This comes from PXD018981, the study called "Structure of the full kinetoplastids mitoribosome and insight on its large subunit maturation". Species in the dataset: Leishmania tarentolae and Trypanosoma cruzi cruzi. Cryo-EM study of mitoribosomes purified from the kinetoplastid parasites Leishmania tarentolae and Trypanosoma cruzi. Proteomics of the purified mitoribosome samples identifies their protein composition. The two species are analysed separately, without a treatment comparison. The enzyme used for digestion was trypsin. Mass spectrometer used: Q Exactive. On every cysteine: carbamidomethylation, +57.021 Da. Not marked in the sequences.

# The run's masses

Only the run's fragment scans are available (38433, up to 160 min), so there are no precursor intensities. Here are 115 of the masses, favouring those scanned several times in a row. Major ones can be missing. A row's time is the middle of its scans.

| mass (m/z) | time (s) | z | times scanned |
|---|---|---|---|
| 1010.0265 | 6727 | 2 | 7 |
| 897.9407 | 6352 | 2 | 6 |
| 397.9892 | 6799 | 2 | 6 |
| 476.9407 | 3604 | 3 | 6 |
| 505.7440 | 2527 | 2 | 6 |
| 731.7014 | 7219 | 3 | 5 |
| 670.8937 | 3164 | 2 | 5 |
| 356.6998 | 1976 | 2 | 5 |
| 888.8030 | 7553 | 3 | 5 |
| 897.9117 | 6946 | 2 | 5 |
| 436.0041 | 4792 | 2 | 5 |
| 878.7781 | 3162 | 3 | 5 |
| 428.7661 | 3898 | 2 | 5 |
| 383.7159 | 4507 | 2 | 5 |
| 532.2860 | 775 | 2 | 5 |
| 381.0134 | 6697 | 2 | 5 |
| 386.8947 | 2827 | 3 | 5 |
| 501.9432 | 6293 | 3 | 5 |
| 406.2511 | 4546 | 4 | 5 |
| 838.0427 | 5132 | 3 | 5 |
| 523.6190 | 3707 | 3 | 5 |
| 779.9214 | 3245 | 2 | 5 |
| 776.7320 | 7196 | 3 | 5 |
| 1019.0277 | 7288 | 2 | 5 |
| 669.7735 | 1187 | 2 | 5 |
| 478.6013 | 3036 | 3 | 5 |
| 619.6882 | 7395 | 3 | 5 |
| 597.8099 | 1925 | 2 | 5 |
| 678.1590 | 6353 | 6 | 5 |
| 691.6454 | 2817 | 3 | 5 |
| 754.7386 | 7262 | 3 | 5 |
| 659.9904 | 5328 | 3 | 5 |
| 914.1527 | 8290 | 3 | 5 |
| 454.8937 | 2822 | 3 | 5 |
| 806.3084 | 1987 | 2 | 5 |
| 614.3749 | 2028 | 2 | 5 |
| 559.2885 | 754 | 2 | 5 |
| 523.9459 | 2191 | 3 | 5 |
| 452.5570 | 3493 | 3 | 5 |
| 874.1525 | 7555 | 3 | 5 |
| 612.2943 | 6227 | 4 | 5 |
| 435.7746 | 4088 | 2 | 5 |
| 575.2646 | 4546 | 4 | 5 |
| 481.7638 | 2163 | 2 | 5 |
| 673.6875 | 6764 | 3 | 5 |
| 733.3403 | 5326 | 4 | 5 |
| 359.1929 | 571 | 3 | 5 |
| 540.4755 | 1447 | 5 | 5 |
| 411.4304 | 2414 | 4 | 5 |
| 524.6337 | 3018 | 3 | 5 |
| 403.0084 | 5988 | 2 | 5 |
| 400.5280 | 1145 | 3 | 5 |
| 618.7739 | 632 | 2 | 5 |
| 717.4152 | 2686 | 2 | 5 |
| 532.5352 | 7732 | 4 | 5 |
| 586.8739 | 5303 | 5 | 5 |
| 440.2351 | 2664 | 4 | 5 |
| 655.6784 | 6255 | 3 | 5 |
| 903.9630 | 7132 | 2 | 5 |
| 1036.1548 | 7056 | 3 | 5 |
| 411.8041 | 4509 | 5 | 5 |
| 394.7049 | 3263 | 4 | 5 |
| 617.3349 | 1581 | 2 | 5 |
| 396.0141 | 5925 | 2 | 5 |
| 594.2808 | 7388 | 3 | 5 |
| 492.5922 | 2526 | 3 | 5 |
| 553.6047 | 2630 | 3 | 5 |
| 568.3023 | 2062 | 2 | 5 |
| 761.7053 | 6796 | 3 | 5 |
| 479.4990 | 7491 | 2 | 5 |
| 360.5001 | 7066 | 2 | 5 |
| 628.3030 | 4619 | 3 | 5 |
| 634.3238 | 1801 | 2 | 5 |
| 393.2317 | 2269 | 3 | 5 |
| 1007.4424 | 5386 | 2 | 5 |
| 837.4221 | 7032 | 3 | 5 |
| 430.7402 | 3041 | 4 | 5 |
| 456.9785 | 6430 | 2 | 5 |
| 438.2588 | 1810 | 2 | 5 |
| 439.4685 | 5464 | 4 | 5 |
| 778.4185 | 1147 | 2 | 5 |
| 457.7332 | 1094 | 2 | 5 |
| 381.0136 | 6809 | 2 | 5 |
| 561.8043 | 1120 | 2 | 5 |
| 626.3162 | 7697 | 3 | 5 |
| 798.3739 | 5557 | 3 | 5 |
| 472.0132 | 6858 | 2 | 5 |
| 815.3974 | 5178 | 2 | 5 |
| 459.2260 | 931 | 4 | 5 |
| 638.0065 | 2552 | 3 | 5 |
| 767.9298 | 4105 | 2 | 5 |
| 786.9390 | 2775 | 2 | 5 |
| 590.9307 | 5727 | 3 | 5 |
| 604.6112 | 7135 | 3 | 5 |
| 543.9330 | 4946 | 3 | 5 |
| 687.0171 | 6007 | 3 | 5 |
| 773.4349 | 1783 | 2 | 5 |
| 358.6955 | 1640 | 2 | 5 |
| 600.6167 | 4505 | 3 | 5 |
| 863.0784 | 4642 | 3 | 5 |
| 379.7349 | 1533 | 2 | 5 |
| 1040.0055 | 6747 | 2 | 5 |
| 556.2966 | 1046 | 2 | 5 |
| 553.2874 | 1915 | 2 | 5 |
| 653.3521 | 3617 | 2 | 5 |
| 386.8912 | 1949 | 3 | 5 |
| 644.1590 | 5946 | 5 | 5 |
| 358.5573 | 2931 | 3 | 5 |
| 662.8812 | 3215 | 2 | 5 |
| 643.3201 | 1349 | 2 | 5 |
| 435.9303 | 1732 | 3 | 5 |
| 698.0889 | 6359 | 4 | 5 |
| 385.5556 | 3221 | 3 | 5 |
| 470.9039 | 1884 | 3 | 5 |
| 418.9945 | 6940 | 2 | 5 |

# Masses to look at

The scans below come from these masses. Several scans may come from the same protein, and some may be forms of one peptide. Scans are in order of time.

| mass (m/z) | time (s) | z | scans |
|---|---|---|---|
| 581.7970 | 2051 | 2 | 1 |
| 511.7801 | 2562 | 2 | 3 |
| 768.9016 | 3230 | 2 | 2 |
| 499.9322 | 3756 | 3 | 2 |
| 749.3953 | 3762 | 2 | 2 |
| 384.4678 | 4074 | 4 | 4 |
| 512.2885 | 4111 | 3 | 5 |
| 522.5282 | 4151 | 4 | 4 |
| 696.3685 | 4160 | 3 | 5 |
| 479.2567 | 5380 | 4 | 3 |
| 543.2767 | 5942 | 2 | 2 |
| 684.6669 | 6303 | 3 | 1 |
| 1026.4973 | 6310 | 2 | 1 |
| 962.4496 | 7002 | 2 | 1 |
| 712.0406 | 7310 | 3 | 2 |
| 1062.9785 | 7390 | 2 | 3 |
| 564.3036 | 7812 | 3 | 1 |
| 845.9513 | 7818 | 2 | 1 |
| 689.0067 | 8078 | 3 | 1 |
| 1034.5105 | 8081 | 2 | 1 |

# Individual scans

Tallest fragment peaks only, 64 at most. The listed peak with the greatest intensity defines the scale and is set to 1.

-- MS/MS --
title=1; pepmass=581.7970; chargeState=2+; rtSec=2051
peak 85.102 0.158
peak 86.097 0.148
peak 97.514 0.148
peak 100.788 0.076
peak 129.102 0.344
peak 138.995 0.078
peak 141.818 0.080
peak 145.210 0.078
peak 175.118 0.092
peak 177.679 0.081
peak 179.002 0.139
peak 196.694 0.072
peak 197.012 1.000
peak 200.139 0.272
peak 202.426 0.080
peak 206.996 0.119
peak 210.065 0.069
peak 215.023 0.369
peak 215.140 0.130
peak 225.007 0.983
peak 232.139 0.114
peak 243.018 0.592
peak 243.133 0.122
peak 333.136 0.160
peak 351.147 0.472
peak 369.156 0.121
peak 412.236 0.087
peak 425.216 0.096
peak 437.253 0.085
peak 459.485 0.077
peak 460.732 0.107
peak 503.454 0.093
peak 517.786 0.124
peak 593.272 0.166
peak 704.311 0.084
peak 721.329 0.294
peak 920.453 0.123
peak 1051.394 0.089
Call: LEAKQMTEGR (confidence 0.95)
Peak identities: 175.118 = y(1); 232.139 = y(2); 593.272 = y(5); 721.329 = y(6); 425.216 = y(7)(2+); 920.453 = y(8); 460.732 = y(8)(2+); 243.133 = b(2); 704.311 = y(6)-NH3; 215.140 = a(2); 86.097 = immonium L/I

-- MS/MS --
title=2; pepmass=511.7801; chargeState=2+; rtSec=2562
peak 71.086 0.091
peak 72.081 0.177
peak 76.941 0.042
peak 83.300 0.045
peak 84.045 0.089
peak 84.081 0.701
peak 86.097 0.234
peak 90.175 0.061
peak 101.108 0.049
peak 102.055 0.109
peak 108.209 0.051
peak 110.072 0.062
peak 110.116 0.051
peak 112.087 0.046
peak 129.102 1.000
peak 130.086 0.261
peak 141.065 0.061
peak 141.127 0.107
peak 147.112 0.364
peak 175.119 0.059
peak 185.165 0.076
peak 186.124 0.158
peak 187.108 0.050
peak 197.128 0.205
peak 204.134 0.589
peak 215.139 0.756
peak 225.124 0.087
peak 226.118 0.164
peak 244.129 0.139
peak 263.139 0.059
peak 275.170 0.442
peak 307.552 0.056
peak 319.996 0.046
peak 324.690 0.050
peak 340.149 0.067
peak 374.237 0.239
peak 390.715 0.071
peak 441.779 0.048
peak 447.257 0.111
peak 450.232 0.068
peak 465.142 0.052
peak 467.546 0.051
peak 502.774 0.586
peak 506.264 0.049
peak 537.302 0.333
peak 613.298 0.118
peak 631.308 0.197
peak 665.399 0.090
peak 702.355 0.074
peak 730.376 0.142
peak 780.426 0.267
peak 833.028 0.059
Call: ELDKYVAGK (confidence 0.99)
Peak identities: 147.112 = y(1); 204.134 = y(2); 275.170 = y(3); 374.237 = y(4); 537.302 = y(5); 665.399 = y(6); 780.426 = y(7); 390.715 = y(7)(2+); 447.257 = y(8)(2+); 129.102 = y(1)-H2O; 130.086 = y(1)-NH3; 186.124 = y(2)-H2O; 187.108 = y(2)-NH3; 324.690 = y(6)-NH3(2+); 225.124 = b(2)-H2O; 340.149 = b(3)-H2O; 631.308 = b(5)-H2O; 730.376 = b(6)-H2O; 102.055 = a(1); 215.139 = a(2); 502.774 = prec-H2O(2+); 244.129 = internal-DK; 263.139 = internal-YV; 72.081 = immonium V; 84.045 = immonium E-H2O; 84.081 = immonium K-NH3; 86.097 = immonium L/I; 101.108 = immonium K

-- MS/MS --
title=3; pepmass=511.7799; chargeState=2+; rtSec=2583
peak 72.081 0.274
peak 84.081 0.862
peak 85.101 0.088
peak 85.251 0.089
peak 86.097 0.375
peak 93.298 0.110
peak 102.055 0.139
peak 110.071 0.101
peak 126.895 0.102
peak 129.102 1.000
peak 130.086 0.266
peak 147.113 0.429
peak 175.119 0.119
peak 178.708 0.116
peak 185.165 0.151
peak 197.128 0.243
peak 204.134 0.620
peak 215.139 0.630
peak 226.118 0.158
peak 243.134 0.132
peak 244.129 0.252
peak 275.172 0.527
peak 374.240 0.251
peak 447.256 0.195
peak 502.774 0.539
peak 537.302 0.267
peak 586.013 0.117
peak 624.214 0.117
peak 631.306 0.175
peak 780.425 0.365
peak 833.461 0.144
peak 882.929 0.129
Same precursor as scan 2 and at about the same time. The peaks in common include scan 2's y(1), y(2), y(3), y(4), y(5), y(7) and y(8)(2+).
Call: ELDKYVAGK (confidence 0.99)
Peak identities: 147.113 = y(1); 204.134 = y(2); 275.172 = y(3); 374.240 = y(4); 537.302 = y(5); 780.425 = y(7); 447.256 = y(8)(2+); 243.134 = b(2); 129.102 = y(1)-H2O; 130.086 = y(1)-NH3; 631.306 = b(5)-H2O; 102.055 = a(1); 215.139 = a(2); 502.774 = prec-H2O(2+); 244.129 = internal-DK; 72.081 = immonium V; 84.081 = immonium K-NH3; 86.097 = immonium L/I

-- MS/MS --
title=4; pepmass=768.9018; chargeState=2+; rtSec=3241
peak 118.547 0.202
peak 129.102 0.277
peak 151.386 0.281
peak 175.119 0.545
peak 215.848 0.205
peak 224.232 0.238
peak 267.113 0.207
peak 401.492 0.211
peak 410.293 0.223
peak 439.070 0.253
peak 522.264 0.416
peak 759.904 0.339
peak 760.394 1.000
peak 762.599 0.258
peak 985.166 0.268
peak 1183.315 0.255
Call: no reliable match

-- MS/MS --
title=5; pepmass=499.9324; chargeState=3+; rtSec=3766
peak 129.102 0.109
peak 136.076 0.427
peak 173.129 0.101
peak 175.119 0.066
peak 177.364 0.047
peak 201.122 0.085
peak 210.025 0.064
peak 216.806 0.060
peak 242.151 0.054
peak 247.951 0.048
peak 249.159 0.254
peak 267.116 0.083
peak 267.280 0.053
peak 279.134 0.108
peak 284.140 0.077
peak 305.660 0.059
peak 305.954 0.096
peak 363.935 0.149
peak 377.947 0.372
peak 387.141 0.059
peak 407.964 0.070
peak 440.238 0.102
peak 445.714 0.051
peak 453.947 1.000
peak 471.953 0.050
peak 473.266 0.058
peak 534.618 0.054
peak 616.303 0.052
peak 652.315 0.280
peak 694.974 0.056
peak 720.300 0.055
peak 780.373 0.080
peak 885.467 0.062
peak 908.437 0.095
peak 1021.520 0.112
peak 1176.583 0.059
Call: IYTVIQQPDHQR (confidence 0.99)
Peak identities: 175.119 = y(1); 440.238 = y(3); 652.315 = y(5); 780.373 = y(6); 908.437 = y(7); 1021.520 = y(8); 445.714 = y(7)-H2O(2+); 249.159 = a(2); 136.076 = immonium Y

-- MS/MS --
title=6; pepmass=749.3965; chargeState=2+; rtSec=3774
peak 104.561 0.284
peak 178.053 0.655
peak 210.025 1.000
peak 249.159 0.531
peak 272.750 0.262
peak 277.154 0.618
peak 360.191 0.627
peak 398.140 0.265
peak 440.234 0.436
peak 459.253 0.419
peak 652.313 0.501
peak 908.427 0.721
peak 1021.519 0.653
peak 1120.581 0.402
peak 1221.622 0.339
The same neutral mass as scan 5, at another charge and at about the same time. Recurring here: that scan's y(3), y(5), y(7) and y(8).
Call: IYTVIQQPDHQR (confidence 0.99)
Peak identities: 440.234 = y(3); 652.313 = y(5); 908.427 = y(7); 1021.519 = y(8); 1120.581 = y(9); 1221.622 = y(10); 277.154 = b(2); 360.191 = b(3)-H2O; 459.253 = b(4)-H2O; 249.159 = a(2)

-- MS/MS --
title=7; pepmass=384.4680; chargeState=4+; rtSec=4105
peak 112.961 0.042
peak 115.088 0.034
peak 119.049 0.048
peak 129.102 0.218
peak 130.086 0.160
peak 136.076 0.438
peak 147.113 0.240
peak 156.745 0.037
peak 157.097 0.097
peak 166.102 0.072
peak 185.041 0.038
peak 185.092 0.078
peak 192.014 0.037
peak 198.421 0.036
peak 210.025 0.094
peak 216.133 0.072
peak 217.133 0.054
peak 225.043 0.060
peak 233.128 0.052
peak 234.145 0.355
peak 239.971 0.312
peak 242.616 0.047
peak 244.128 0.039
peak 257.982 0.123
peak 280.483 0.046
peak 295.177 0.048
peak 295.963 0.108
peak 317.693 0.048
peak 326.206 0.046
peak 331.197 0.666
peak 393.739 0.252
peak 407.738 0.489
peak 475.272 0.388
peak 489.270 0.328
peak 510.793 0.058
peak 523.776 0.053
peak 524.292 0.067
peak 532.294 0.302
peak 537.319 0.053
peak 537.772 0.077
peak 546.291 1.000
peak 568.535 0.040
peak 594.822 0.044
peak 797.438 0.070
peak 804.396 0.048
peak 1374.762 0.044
Call: RQLRPYYNLPSK (confidence 0.99)
Peak identities: 147.113 = y(1); 234.145 = y(2); 331.197 = y(3); 166.102 = y(3)(2+); 326.206 = b(5)(2+); 407.738 = b(6)(2+); 489.270 = b(7)(2+); 546.291 = b(8)(2+); 129.102 = y(1)-H2O; 130.086 = y(1)-NH3; 216.133 = y(2)-H2O; 157.097 = y(3)-H2O(2+); 317.693 = b(5)-NH3(2+); 797.438 = b(6)-NH3; 537.772 = b(8)-NH3(2+); 185.092 = internal-PS; 136.076 = immonium Y

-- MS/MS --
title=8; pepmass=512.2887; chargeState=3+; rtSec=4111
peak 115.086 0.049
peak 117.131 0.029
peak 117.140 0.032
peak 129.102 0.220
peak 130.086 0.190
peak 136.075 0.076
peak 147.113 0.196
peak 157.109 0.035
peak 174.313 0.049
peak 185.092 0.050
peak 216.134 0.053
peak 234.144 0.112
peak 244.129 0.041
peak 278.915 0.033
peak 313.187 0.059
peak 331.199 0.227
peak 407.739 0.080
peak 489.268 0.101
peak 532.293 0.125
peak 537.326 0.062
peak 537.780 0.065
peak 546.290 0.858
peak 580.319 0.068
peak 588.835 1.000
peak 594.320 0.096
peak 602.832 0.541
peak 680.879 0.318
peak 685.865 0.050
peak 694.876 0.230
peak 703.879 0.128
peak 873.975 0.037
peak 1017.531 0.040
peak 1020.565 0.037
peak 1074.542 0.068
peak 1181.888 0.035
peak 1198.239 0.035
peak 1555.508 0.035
The same neutral mass as scan 7, in a different charge state and at about the same time. Shared peaks include that scan's b(6)(2+), b(7)(2+), b(8)(2+), y(1), y(2) and y(3).
Call: RQLRPYYNLPSK (confidence 0.99)
Peak identities: 147.113 = y(1); 234.144 = y(2); 331.199 = y(3); 407.739 = b(6)(2+); 489.268 = b(7)(2+); 546.290 = b(8)(2+); 602.832 = b(9)(2+); 694.876 = b(11)(2+); 129.102 = y(1)-H2O; 130.086 = y(1)-NH3; 216.134 = y(2)-H2O; 313.187 = y(3)-H2O; 680.879 = y(11)-H2O(2+); 537.326 = b(4)-NH3; 1074.542 = b(8)-NH3; 537.780 = b(8)-NH3(2+); 594.320 = b(9)-NH3(2+); 685.865 = b(11)-H2O(2+); 185.092 = internal-PS; 136.075 = immonium Y

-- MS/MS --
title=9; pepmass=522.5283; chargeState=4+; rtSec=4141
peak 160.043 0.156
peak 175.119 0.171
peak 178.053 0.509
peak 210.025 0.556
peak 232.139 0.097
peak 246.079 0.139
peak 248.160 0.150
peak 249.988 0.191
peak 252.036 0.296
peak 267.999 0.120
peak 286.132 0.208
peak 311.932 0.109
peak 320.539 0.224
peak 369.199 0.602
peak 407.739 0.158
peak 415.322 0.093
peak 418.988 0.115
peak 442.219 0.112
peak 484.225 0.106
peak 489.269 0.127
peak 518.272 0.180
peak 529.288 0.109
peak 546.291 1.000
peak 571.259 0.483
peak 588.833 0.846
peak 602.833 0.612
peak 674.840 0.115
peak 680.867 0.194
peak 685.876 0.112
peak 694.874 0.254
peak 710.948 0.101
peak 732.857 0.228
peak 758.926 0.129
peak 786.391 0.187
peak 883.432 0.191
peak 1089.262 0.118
Relative to scan 8, this peptide measures about 552.24 Da heavier. The peaks in common include that scan's b(6)(2+), b(7)(2+), b(8)(2+), b(9)(2+) and b(11)(2+). Moved by the same mass: scan 8's y(2) to 786.391 (y(7) here), y(3) to 883.432 (y(8) here).
Call: RQLRPYYNLPSKSDHGR (confidence 0.99)
Peak identities: 175.119 = y(1); 232.139 = y(2); 369.199 = y(3); 484.225 = y(4); 571.259 = y(5); 286.132 = y(5)(2+); 786.391 = y(7); 883.432 = y(8); 442.219 = y(8)(2+); 407.739 = b(6)(2+); 489.269 = b(7)(2+); 546.291 = b(8)(2+); 602.833 = b(9)(2+); 694.874 = b(11)(2+); 758.926 = b(12)(2+); 685.876 = b(11)-H2O(2+); 518.272 = prec-NH3(4+)

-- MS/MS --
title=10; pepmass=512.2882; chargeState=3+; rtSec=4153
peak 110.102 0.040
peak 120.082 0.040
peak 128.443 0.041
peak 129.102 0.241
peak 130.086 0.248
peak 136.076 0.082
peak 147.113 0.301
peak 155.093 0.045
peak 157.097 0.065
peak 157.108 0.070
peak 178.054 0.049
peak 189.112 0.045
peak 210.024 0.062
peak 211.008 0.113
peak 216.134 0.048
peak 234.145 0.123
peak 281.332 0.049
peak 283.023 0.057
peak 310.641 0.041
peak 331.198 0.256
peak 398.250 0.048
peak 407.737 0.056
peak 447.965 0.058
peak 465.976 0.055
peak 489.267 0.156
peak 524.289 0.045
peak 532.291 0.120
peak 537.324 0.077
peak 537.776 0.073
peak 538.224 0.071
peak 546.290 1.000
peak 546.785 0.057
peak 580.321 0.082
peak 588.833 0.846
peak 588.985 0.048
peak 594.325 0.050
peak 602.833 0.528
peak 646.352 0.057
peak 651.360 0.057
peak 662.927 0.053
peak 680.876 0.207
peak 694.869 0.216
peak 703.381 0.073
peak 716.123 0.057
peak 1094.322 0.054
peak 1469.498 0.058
The same neutral mass as scan 7, at another charge. Shared peaks include that scan's b(6)(2+), b(7)(2+), b(8)(2+), y(1), y(2) and y(3).
Call: RQLRPYYNLPSK (confidence 0.99)
Peak identities: 147.113 = y(1); 234.145 = y(2); 331.198 = y(3); 398.250 = b(3); 407.737 = b(6)(2+); 489.267 = b(7)(2+); 546.290 = b(8)(2+); 602.833 = b(9)(2+); 651.360 = b(10)(2+); 694.869 = b(11)(2+); 129.102 = y(1)-H2O; 130.086 = y(1)-NH3; 216.134 = y(2)-H2O; 157.097 = y(3)-H2O(2+); 703.381 = y(6)-H2O; 680.876 = y(11)-H2O(2+); 537.324 = b(4)-NH3; 537.776 = b(8)-NH3(2+); 594.325 = b(9)-NH3(2+); 136.076 = immonium Y

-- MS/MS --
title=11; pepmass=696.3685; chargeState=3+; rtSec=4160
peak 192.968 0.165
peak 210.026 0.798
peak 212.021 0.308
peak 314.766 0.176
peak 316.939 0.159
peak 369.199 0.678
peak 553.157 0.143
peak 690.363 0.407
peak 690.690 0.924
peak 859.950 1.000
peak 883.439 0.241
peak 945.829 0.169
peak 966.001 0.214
Call: RQLRPYYNLPSKSDHGR (confidence 0.60); or something else (confidence 0.40)
Peak identities: 369.199 = y(3); 883.439 = y(8); 966.001 = y(16)(2+); 859.950 = b(14)(2+); 690.363 = prec-H2O(3+); 690.690 = prec-NH3(3+)

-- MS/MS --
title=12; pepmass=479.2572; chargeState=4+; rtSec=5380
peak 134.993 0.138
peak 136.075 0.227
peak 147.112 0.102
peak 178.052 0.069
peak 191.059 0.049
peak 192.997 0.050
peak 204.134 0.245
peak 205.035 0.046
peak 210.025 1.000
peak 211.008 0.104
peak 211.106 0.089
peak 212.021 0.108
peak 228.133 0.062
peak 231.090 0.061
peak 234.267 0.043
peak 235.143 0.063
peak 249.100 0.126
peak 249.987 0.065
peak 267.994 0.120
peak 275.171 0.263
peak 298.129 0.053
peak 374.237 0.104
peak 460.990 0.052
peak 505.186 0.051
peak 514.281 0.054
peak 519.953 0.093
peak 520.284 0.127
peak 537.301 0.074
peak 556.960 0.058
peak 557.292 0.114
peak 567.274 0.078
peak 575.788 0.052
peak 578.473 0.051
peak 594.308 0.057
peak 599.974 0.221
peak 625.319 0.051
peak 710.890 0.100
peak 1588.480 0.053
Compared with scan 2, this peptide measures about 891.45 Da heavier. The peaks in common include that scan's y(1), y(2), y(3), y(4) and y(5).
Call: VQEHIERELDKYVAGK (confidence 0.99)
Peak identities: 147.112 = y(1); 204.134 = y(2); 275.171 = y(3); 374.237 = y(4); 537.301 = y(5); 710.890 = y(12)(2+); 519.953 = y(13)(3+); 228.133 = b(2); 211.106 = b(2)-NH3; 136.075 = immonium Y; 520.284 = y(13)(3+) iso1

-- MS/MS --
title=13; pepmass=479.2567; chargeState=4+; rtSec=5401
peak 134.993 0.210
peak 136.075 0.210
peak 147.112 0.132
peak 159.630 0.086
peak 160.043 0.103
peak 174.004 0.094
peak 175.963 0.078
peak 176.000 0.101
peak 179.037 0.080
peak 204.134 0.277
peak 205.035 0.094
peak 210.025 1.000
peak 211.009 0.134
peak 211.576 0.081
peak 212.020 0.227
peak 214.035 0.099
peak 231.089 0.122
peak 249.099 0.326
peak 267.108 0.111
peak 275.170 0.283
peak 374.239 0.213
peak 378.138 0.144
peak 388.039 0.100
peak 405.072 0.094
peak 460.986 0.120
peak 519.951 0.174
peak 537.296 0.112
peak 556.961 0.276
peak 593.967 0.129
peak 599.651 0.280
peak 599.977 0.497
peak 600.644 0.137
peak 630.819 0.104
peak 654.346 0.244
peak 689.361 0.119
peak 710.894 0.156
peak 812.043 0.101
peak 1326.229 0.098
Same precursor as scan 12 and at about the same time. The peaks in common include that scan's y(1), y(2), y(3), y(4), y(5), y(12)(2+) and y(13)(3+).
Call: VQEHIERELDKYVAGK (confidence 0.99)
Peak identities: 147.112 = y(1); 204.134 = y(2); 275.170 = y(3); 374.239 = y(4); 537.296 = y(5); 654.346 = y(11)(2+); 710.894 = y(12)(2+); 519.951 = y(13)(3+); 689.361 = b(11)(2+); 136.075 = immonium Y

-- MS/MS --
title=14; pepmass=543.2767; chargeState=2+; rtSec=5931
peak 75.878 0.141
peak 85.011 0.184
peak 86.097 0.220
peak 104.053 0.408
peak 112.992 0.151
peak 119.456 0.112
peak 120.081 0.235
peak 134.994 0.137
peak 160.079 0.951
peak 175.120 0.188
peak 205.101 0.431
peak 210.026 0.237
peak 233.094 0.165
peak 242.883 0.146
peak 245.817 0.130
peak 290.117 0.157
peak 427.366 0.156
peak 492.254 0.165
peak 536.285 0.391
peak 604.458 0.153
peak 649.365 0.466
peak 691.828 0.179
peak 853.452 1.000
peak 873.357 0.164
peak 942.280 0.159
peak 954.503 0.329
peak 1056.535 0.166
Call: MTGFLTPYR (confidence 0.99)
Peak identities: 175.120 = y(1); 536.285 = y(4); 649.365 = y(5); 853.452 = y(7); 954.503 = y(8); 233.094 = b(2); 290.117 = b(3); 205.101 = a(2); 86.097 = immonium L/I; 104.053 = immonium M; 120.081 = immonium F

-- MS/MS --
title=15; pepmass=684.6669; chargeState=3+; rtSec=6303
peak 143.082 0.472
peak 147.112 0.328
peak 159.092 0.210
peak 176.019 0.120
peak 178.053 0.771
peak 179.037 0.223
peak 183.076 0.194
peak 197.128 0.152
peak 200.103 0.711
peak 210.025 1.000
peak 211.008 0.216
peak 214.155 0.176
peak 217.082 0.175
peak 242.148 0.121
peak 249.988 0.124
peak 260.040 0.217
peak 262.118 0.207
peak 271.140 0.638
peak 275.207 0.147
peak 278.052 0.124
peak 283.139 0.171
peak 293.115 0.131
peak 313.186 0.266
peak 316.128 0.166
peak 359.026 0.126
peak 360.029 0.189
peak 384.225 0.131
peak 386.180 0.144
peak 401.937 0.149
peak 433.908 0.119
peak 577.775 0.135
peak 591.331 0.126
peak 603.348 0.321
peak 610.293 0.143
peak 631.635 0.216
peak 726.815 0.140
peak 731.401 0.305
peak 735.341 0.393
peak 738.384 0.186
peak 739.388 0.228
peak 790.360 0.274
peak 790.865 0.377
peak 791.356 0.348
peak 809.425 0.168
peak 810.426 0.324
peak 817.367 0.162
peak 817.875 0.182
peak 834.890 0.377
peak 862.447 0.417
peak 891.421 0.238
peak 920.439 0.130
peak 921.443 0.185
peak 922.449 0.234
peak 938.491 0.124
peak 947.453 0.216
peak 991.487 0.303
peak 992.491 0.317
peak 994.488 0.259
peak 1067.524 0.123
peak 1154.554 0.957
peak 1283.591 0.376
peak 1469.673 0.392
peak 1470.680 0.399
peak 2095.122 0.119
Call: AAQLAQWEYEMQAQEKK (confidence 0.99)
Peak identities: 147.112 = y(1); 275.207 = y(2); 603.348 = y(5); 731.401 = y(6); 862.447 = y(7); 991.487 = y(8); 1154.554 = y(9); 577.775 = y(9)(2+); 1283.591 = y(10); 1469.673 = y(11); 735.341 = y(11)(2+); 834.890 = y(13)(2+); 891.421 = y(14)(2+); 143.082 = b(2); 271.140 = b(3); 384.225 = b(4); 790.360 = y(12)-H2O(2+); 790.865 = y(12)-NH3(2+); 200.103 = internal-AQ; 214.155 = internal-QL-CO; 242.148 = internal-QL; 293.115 = internal-EY; 313.186 = internal-AQL; 316.128 = internal-WE; 386.180 = internal-AQW; 159.092 = immonium W; 992.491 = y(8) iso1; 1470.680 = y(11) iso1

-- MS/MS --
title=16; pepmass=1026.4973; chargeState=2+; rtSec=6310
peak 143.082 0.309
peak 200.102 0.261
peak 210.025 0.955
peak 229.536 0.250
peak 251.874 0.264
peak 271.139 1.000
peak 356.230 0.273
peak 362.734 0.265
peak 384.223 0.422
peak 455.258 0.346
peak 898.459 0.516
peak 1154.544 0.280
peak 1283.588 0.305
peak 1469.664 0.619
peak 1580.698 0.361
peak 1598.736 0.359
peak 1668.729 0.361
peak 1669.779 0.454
The same neutral mass as scan 15, at another charge and at about the same time. Recurring here: that scan's b(2), b(3), b(4), y(9), y(10) and y(11).
Call: AAQLAQWEYEMQAQEKK (confidence 0.90)
Peak identities: 1154.544 = y(9); 1283.588 = y(10); 1469.664 = y(11); 143.082 = b(2); 271.139 = b(3); 384.223 = b(4); 455.258 = b(5); 1580.698 = y(12)-NH3; 356.230 = a(4); 200.102 = internal-AQ

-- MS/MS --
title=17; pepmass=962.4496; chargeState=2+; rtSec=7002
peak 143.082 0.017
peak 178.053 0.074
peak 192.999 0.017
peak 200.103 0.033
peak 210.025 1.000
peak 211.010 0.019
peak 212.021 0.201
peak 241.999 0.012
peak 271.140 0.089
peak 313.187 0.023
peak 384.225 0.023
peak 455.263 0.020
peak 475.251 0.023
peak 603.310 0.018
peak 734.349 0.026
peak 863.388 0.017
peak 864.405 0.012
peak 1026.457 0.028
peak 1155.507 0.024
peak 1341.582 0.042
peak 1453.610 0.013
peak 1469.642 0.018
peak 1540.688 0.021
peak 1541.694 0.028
Compared with scan 15, this peptide measures about 128.09 Da lighter. The peaks in common include that scan's b(2), b(3) and b(4). Shifted by that mass: scan 15's y(5) to 475.251 (y(4) here), y(6) to 603.310 (y(5) here), y(7) to 734.349 (y(6) here), y(8) to 863.388 (y(7) here), y(9) to 1026.457 (y(8) here).
Call: AAQLAQWEYEMQAQEK (confidence 0.99)
Peak identities: 475.251 = y(4); 603.310 = y(5); 734.349 = y(6); 863.388 = y(7); 1026.457 = y(8); 1155.507 = y(9); 1341.582 = y(10); 1469.642 = y(11); 1540.688 = y(12); 143.082 = b(2); 271.140 = b(3); 384.225 = b(4); 455.263 = b(5); 313.187 = internal-AQL; 1541.694 = y(12) iso1

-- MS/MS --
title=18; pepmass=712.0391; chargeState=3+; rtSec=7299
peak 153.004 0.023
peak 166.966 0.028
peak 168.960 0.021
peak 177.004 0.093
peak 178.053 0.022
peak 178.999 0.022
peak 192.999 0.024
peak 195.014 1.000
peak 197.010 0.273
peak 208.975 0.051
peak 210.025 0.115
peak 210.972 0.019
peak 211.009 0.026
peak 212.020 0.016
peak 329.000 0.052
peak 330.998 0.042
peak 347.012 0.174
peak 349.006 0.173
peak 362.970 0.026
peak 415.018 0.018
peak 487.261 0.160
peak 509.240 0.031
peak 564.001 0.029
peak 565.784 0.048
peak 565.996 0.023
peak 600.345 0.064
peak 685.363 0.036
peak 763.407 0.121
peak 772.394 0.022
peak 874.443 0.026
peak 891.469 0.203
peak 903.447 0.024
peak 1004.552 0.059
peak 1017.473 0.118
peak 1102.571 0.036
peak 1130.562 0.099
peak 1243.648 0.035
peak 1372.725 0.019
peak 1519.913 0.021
Call: ASERLQSMNLIQYIPQSR (confidence 0.99)
Peak identities: 487.261 = y(4); 600.345 = y(5); 763.407 = y(6); 891.469 = y(7); 1004.552 = y(8); 685.363 = b(6); 772.394 = b(7); 1017.473 = b(9); 509.240 = b(9)(2+); 1130.562 = b(10); 565.784 = b(10)(2+); 1243.648 = b(11); 874.443 = y(7)-NH3; 1102.571 = a(10)

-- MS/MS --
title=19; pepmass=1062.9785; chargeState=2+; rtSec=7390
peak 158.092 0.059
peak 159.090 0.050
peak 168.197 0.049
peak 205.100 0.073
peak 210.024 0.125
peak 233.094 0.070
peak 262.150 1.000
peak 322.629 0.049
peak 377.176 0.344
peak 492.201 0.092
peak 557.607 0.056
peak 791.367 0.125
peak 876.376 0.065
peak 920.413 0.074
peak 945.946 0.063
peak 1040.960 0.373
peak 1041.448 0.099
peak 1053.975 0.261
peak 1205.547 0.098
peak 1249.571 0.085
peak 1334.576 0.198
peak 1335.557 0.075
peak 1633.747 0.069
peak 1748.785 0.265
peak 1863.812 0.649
Call: TMASAREESLEEWIDDSR (confidence 0.90)
Peak identities: 262.150 = y(2); 377.176 = y(3); 492.201 = y(4); 791.367 = y(6); 920.413 = y(7); 1249.571 = y(10); 233.094 = b(2); 876.376 = b(8); 1205.547 = b(11); 1334.576 = b(12); 1633.747 = b(14); 1748.785 = b(15); 1863.812 = b(16); 158.092 = y(1)-NH3; 205.100 = a(2); 1053.975 = prec-H2O(2+); 159.090 = immonium W

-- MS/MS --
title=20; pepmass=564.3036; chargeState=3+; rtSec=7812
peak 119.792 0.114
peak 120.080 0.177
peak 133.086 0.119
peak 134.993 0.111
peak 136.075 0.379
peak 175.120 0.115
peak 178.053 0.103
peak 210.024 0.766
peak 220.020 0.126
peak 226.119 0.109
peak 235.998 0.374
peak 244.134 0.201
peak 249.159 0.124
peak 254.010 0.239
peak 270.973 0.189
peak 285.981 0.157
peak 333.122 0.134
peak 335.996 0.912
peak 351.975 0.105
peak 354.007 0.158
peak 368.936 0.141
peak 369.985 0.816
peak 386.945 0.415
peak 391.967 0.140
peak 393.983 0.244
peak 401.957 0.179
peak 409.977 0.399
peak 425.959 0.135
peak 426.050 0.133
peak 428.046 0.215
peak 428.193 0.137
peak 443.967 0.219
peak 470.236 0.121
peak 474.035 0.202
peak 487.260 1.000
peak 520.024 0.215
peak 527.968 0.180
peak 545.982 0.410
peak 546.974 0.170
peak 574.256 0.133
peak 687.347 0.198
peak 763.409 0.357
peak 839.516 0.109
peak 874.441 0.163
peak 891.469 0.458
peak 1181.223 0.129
Relative to scan 18, this peptide measures about 443.21 Da lighter. The peaks in common include scan 18's y(4), y(6) and y(7). Shifted by that mass: that scan's b(9) to 574.256 (b(5) here), b(10) to 687.347 (b(6) here).
Call: LQSMNLIQYIPQSR (confidence 0.90)
Peak identities: 175.120 = y(1); 487.260 = y(4); 244.134 = y(4)(2+); 763.409 = y(6); 891.469 = y(7); 574.256 = b(5); 687.347 = b(6); 470.236 = y(4)-NH3; 874.441 = y(7)-NH3; 333.122 = internal-SMN; 136.075 = immonium Y

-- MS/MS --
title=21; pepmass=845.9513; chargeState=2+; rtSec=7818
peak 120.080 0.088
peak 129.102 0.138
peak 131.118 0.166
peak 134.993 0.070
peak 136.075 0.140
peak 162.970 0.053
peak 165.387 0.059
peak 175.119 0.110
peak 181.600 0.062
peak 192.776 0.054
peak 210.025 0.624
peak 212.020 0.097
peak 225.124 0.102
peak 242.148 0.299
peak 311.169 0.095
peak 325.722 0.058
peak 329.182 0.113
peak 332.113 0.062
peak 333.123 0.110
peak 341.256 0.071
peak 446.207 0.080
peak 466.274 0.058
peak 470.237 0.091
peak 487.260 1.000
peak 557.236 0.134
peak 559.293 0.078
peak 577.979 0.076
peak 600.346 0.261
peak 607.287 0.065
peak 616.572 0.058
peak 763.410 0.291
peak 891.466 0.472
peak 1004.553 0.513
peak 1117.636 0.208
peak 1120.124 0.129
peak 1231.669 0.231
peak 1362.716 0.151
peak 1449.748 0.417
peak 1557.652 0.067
The same neutral mass as scan 20, at another charge and at about the same time. Recurring here: scan 20's y(1), y(4), y(6) and y(7).
Call: LQSMNLIQYIPQSR (confidence 0.99)
Peak identities: 175.119 = y(1); 487.260 = y(4); 600.346 = y(5); 763.410 = y(6); 891.466 = y(7); 1004.553 = y(8); 1117.636 = y(9); 1231.669 = y(10); 1362.716 = y(11); 1449.748 = y(12); 242.148 = b(2); 329.182 = b(3); 470.237 = y(4)-NH3; 225.124 = b(2)-NH3; 311.169 = b(3)-H2O; 557.236 = b(5)-NH3; 333.123 = internal-SMN; 446.207 = internal-SMNL; 136.075 = immonium Y

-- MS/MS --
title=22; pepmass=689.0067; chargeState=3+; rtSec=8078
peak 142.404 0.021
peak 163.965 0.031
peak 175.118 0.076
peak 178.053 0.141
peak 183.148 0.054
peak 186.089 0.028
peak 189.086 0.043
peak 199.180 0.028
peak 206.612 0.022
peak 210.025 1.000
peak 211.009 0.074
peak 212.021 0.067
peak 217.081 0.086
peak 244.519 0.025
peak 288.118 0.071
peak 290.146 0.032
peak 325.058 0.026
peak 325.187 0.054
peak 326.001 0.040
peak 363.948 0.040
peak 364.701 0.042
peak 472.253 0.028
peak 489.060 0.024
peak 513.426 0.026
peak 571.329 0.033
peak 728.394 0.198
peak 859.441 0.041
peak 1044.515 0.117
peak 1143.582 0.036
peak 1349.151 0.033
Call: SEAYPLNFVGQMPLVEDR (confidence 0.90)
Peak identities: 175.118 = y(1); 290.146 = y(2); 728.394 = y(6); 364.701 = y(6)(2+); 859.441 = y(7); 1044.515 = y(9); 1143.582 = y(10); 217.081 = b(2); 288.118 = b(3); 189.086 = a(2); 325.187 = internal-PLN; 472.253 = internal-PLNF

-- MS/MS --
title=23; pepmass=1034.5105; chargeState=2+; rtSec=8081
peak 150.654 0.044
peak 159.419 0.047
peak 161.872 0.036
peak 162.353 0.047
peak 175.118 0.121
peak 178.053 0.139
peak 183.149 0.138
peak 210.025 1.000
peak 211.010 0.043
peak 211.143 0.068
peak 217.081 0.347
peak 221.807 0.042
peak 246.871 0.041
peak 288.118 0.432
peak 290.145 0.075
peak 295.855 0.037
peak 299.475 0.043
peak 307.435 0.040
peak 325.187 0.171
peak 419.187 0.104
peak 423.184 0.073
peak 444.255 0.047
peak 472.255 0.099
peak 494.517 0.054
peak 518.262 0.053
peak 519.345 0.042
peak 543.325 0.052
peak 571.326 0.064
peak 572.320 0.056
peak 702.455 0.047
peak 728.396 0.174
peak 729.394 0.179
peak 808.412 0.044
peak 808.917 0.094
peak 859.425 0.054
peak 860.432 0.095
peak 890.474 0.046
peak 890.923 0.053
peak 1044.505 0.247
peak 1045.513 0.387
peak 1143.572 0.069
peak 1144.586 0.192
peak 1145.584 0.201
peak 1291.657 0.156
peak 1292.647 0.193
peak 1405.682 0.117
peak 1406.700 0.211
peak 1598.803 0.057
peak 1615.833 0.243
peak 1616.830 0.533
Call: SEAYPLN[Deamidated]FVGQMPLVEDR as its M+2 isotope (confidence 0.85); or something else (confidence 0.15)
Peak identities: 175.118 = y(1); 290.145 = y(2); 419.187 = y(3); 518.262 = y(4); 728.396 = y(6); 859.425 = y(7); 1044.505 = y(9); 1143.572 = y(10); 1405.682 = y(12); 1615.833 = y(14); 808.412 = y(14)(2+); 217.081 = b(2); 288.118 = b(3); 1598.803 = y(14)-NH3; 729.394 = y(6) iso1; 808.917 = y(14)(2+) iso1; 860.432 = y(7) iso1; 1045.513 = y(9) iso1; 1144.586 = y(10) iso1; 1145.584 = y(10) iso2; 1616.830 = y(14) iso1

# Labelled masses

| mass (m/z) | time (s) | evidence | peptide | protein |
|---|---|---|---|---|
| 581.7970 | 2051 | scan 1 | LEAKQMTEGR | Uncharacterized protein (A0A7J6YFR7) |
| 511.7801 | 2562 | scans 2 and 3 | ELDKYVAGK | Uncharacterized protein (A0A7J6YFR7) |
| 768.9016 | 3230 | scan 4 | not assigned | - |
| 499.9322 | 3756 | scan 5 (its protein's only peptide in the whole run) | IYTVIQQPDHQR | Uncharacterized protein (A0A640KIL4) (rests on one peptide) |
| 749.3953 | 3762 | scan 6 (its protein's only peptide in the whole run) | IYTVIQQPDHQR | Uncharacterized protein (A0A640KIL4) (rests on one peptide) |
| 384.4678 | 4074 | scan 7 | RQLRPYYNLPSK | Uncharacterized protein (A0A7J6YFR7) |
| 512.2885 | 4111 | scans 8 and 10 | RQLRPYYNLPSK | Uncharacterized protein (A0A7J6YFR7) |
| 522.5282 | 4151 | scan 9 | RQLRPYYNLPSKSDHGR | Uncharacterized protein (A0A7J6YFR7) |
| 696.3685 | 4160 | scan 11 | RQLRPYYNLPSKSDHGR (uncertain) | Uncharacterized protein (A0A7J6YFR7), if the peptide is right |
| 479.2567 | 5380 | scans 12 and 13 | VQEHIERELDKYVAGK | Uncharacterized protein (A0A7J6YFR7) |
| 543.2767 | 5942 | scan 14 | MTGFLTPYR | Uncharacterized protein (A0A7J6YFR7) |
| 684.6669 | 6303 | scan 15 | AAQLAQWEYEMQAQEKK | Uncharacterized protein (A0A7J6YFR7) |
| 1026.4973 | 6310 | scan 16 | AAQLAQWEYEMQAQEKK | Uncharacterized protein (A0A7J6YFR7) |
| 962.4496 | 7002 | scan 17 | AAQLAQWEYEMQAQEK | Uncharacterized protein (A0A7J6YFR7) |
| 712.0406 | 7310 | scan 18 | ASERLQSMNLIQYIPQSR | Uncharacterized protein (A0A7J6YFR7) |
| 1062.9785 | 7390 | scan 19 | TMASAREESLEEWIDDSR | Uncharacterized protein (A0A7J6YFR7) |
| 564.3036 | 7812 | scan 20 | LQSMNLIQYIPQSR | Uncharacterized protein (A0A7J6YFR7) |
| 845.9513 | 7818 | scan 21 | LQSMNLIQYIPQSR | Uncharacterized protein (A0A7J6YFR7) |
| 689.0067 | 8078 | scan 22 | SEAYPLNFVGQMPLVEDR | Uncharacterized protein (A0A7J6YFR7) |
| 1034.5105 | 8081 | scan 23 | SEAYPLN[Deamidated]FVGQMPLVEDR as its M+2 isotope | Uncharacterized protein (A0A7J6YFR7) |

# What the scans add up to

- Scans 1, 2, 3, 7, 8, 9, 10, 12, 13, 14, 15, 16, 17, 18, 19, 20, 21, 22 and 23: 12 peptides of Uncharacterized protein (ECC02_001355, A0A7J6YFR7, Trypanosoma cruzi). These scans cover residues 10-26, 28-36, 85-101, 103-112, 138-189 and 233-250 of its 442 residues. Scan 11 may belong here too.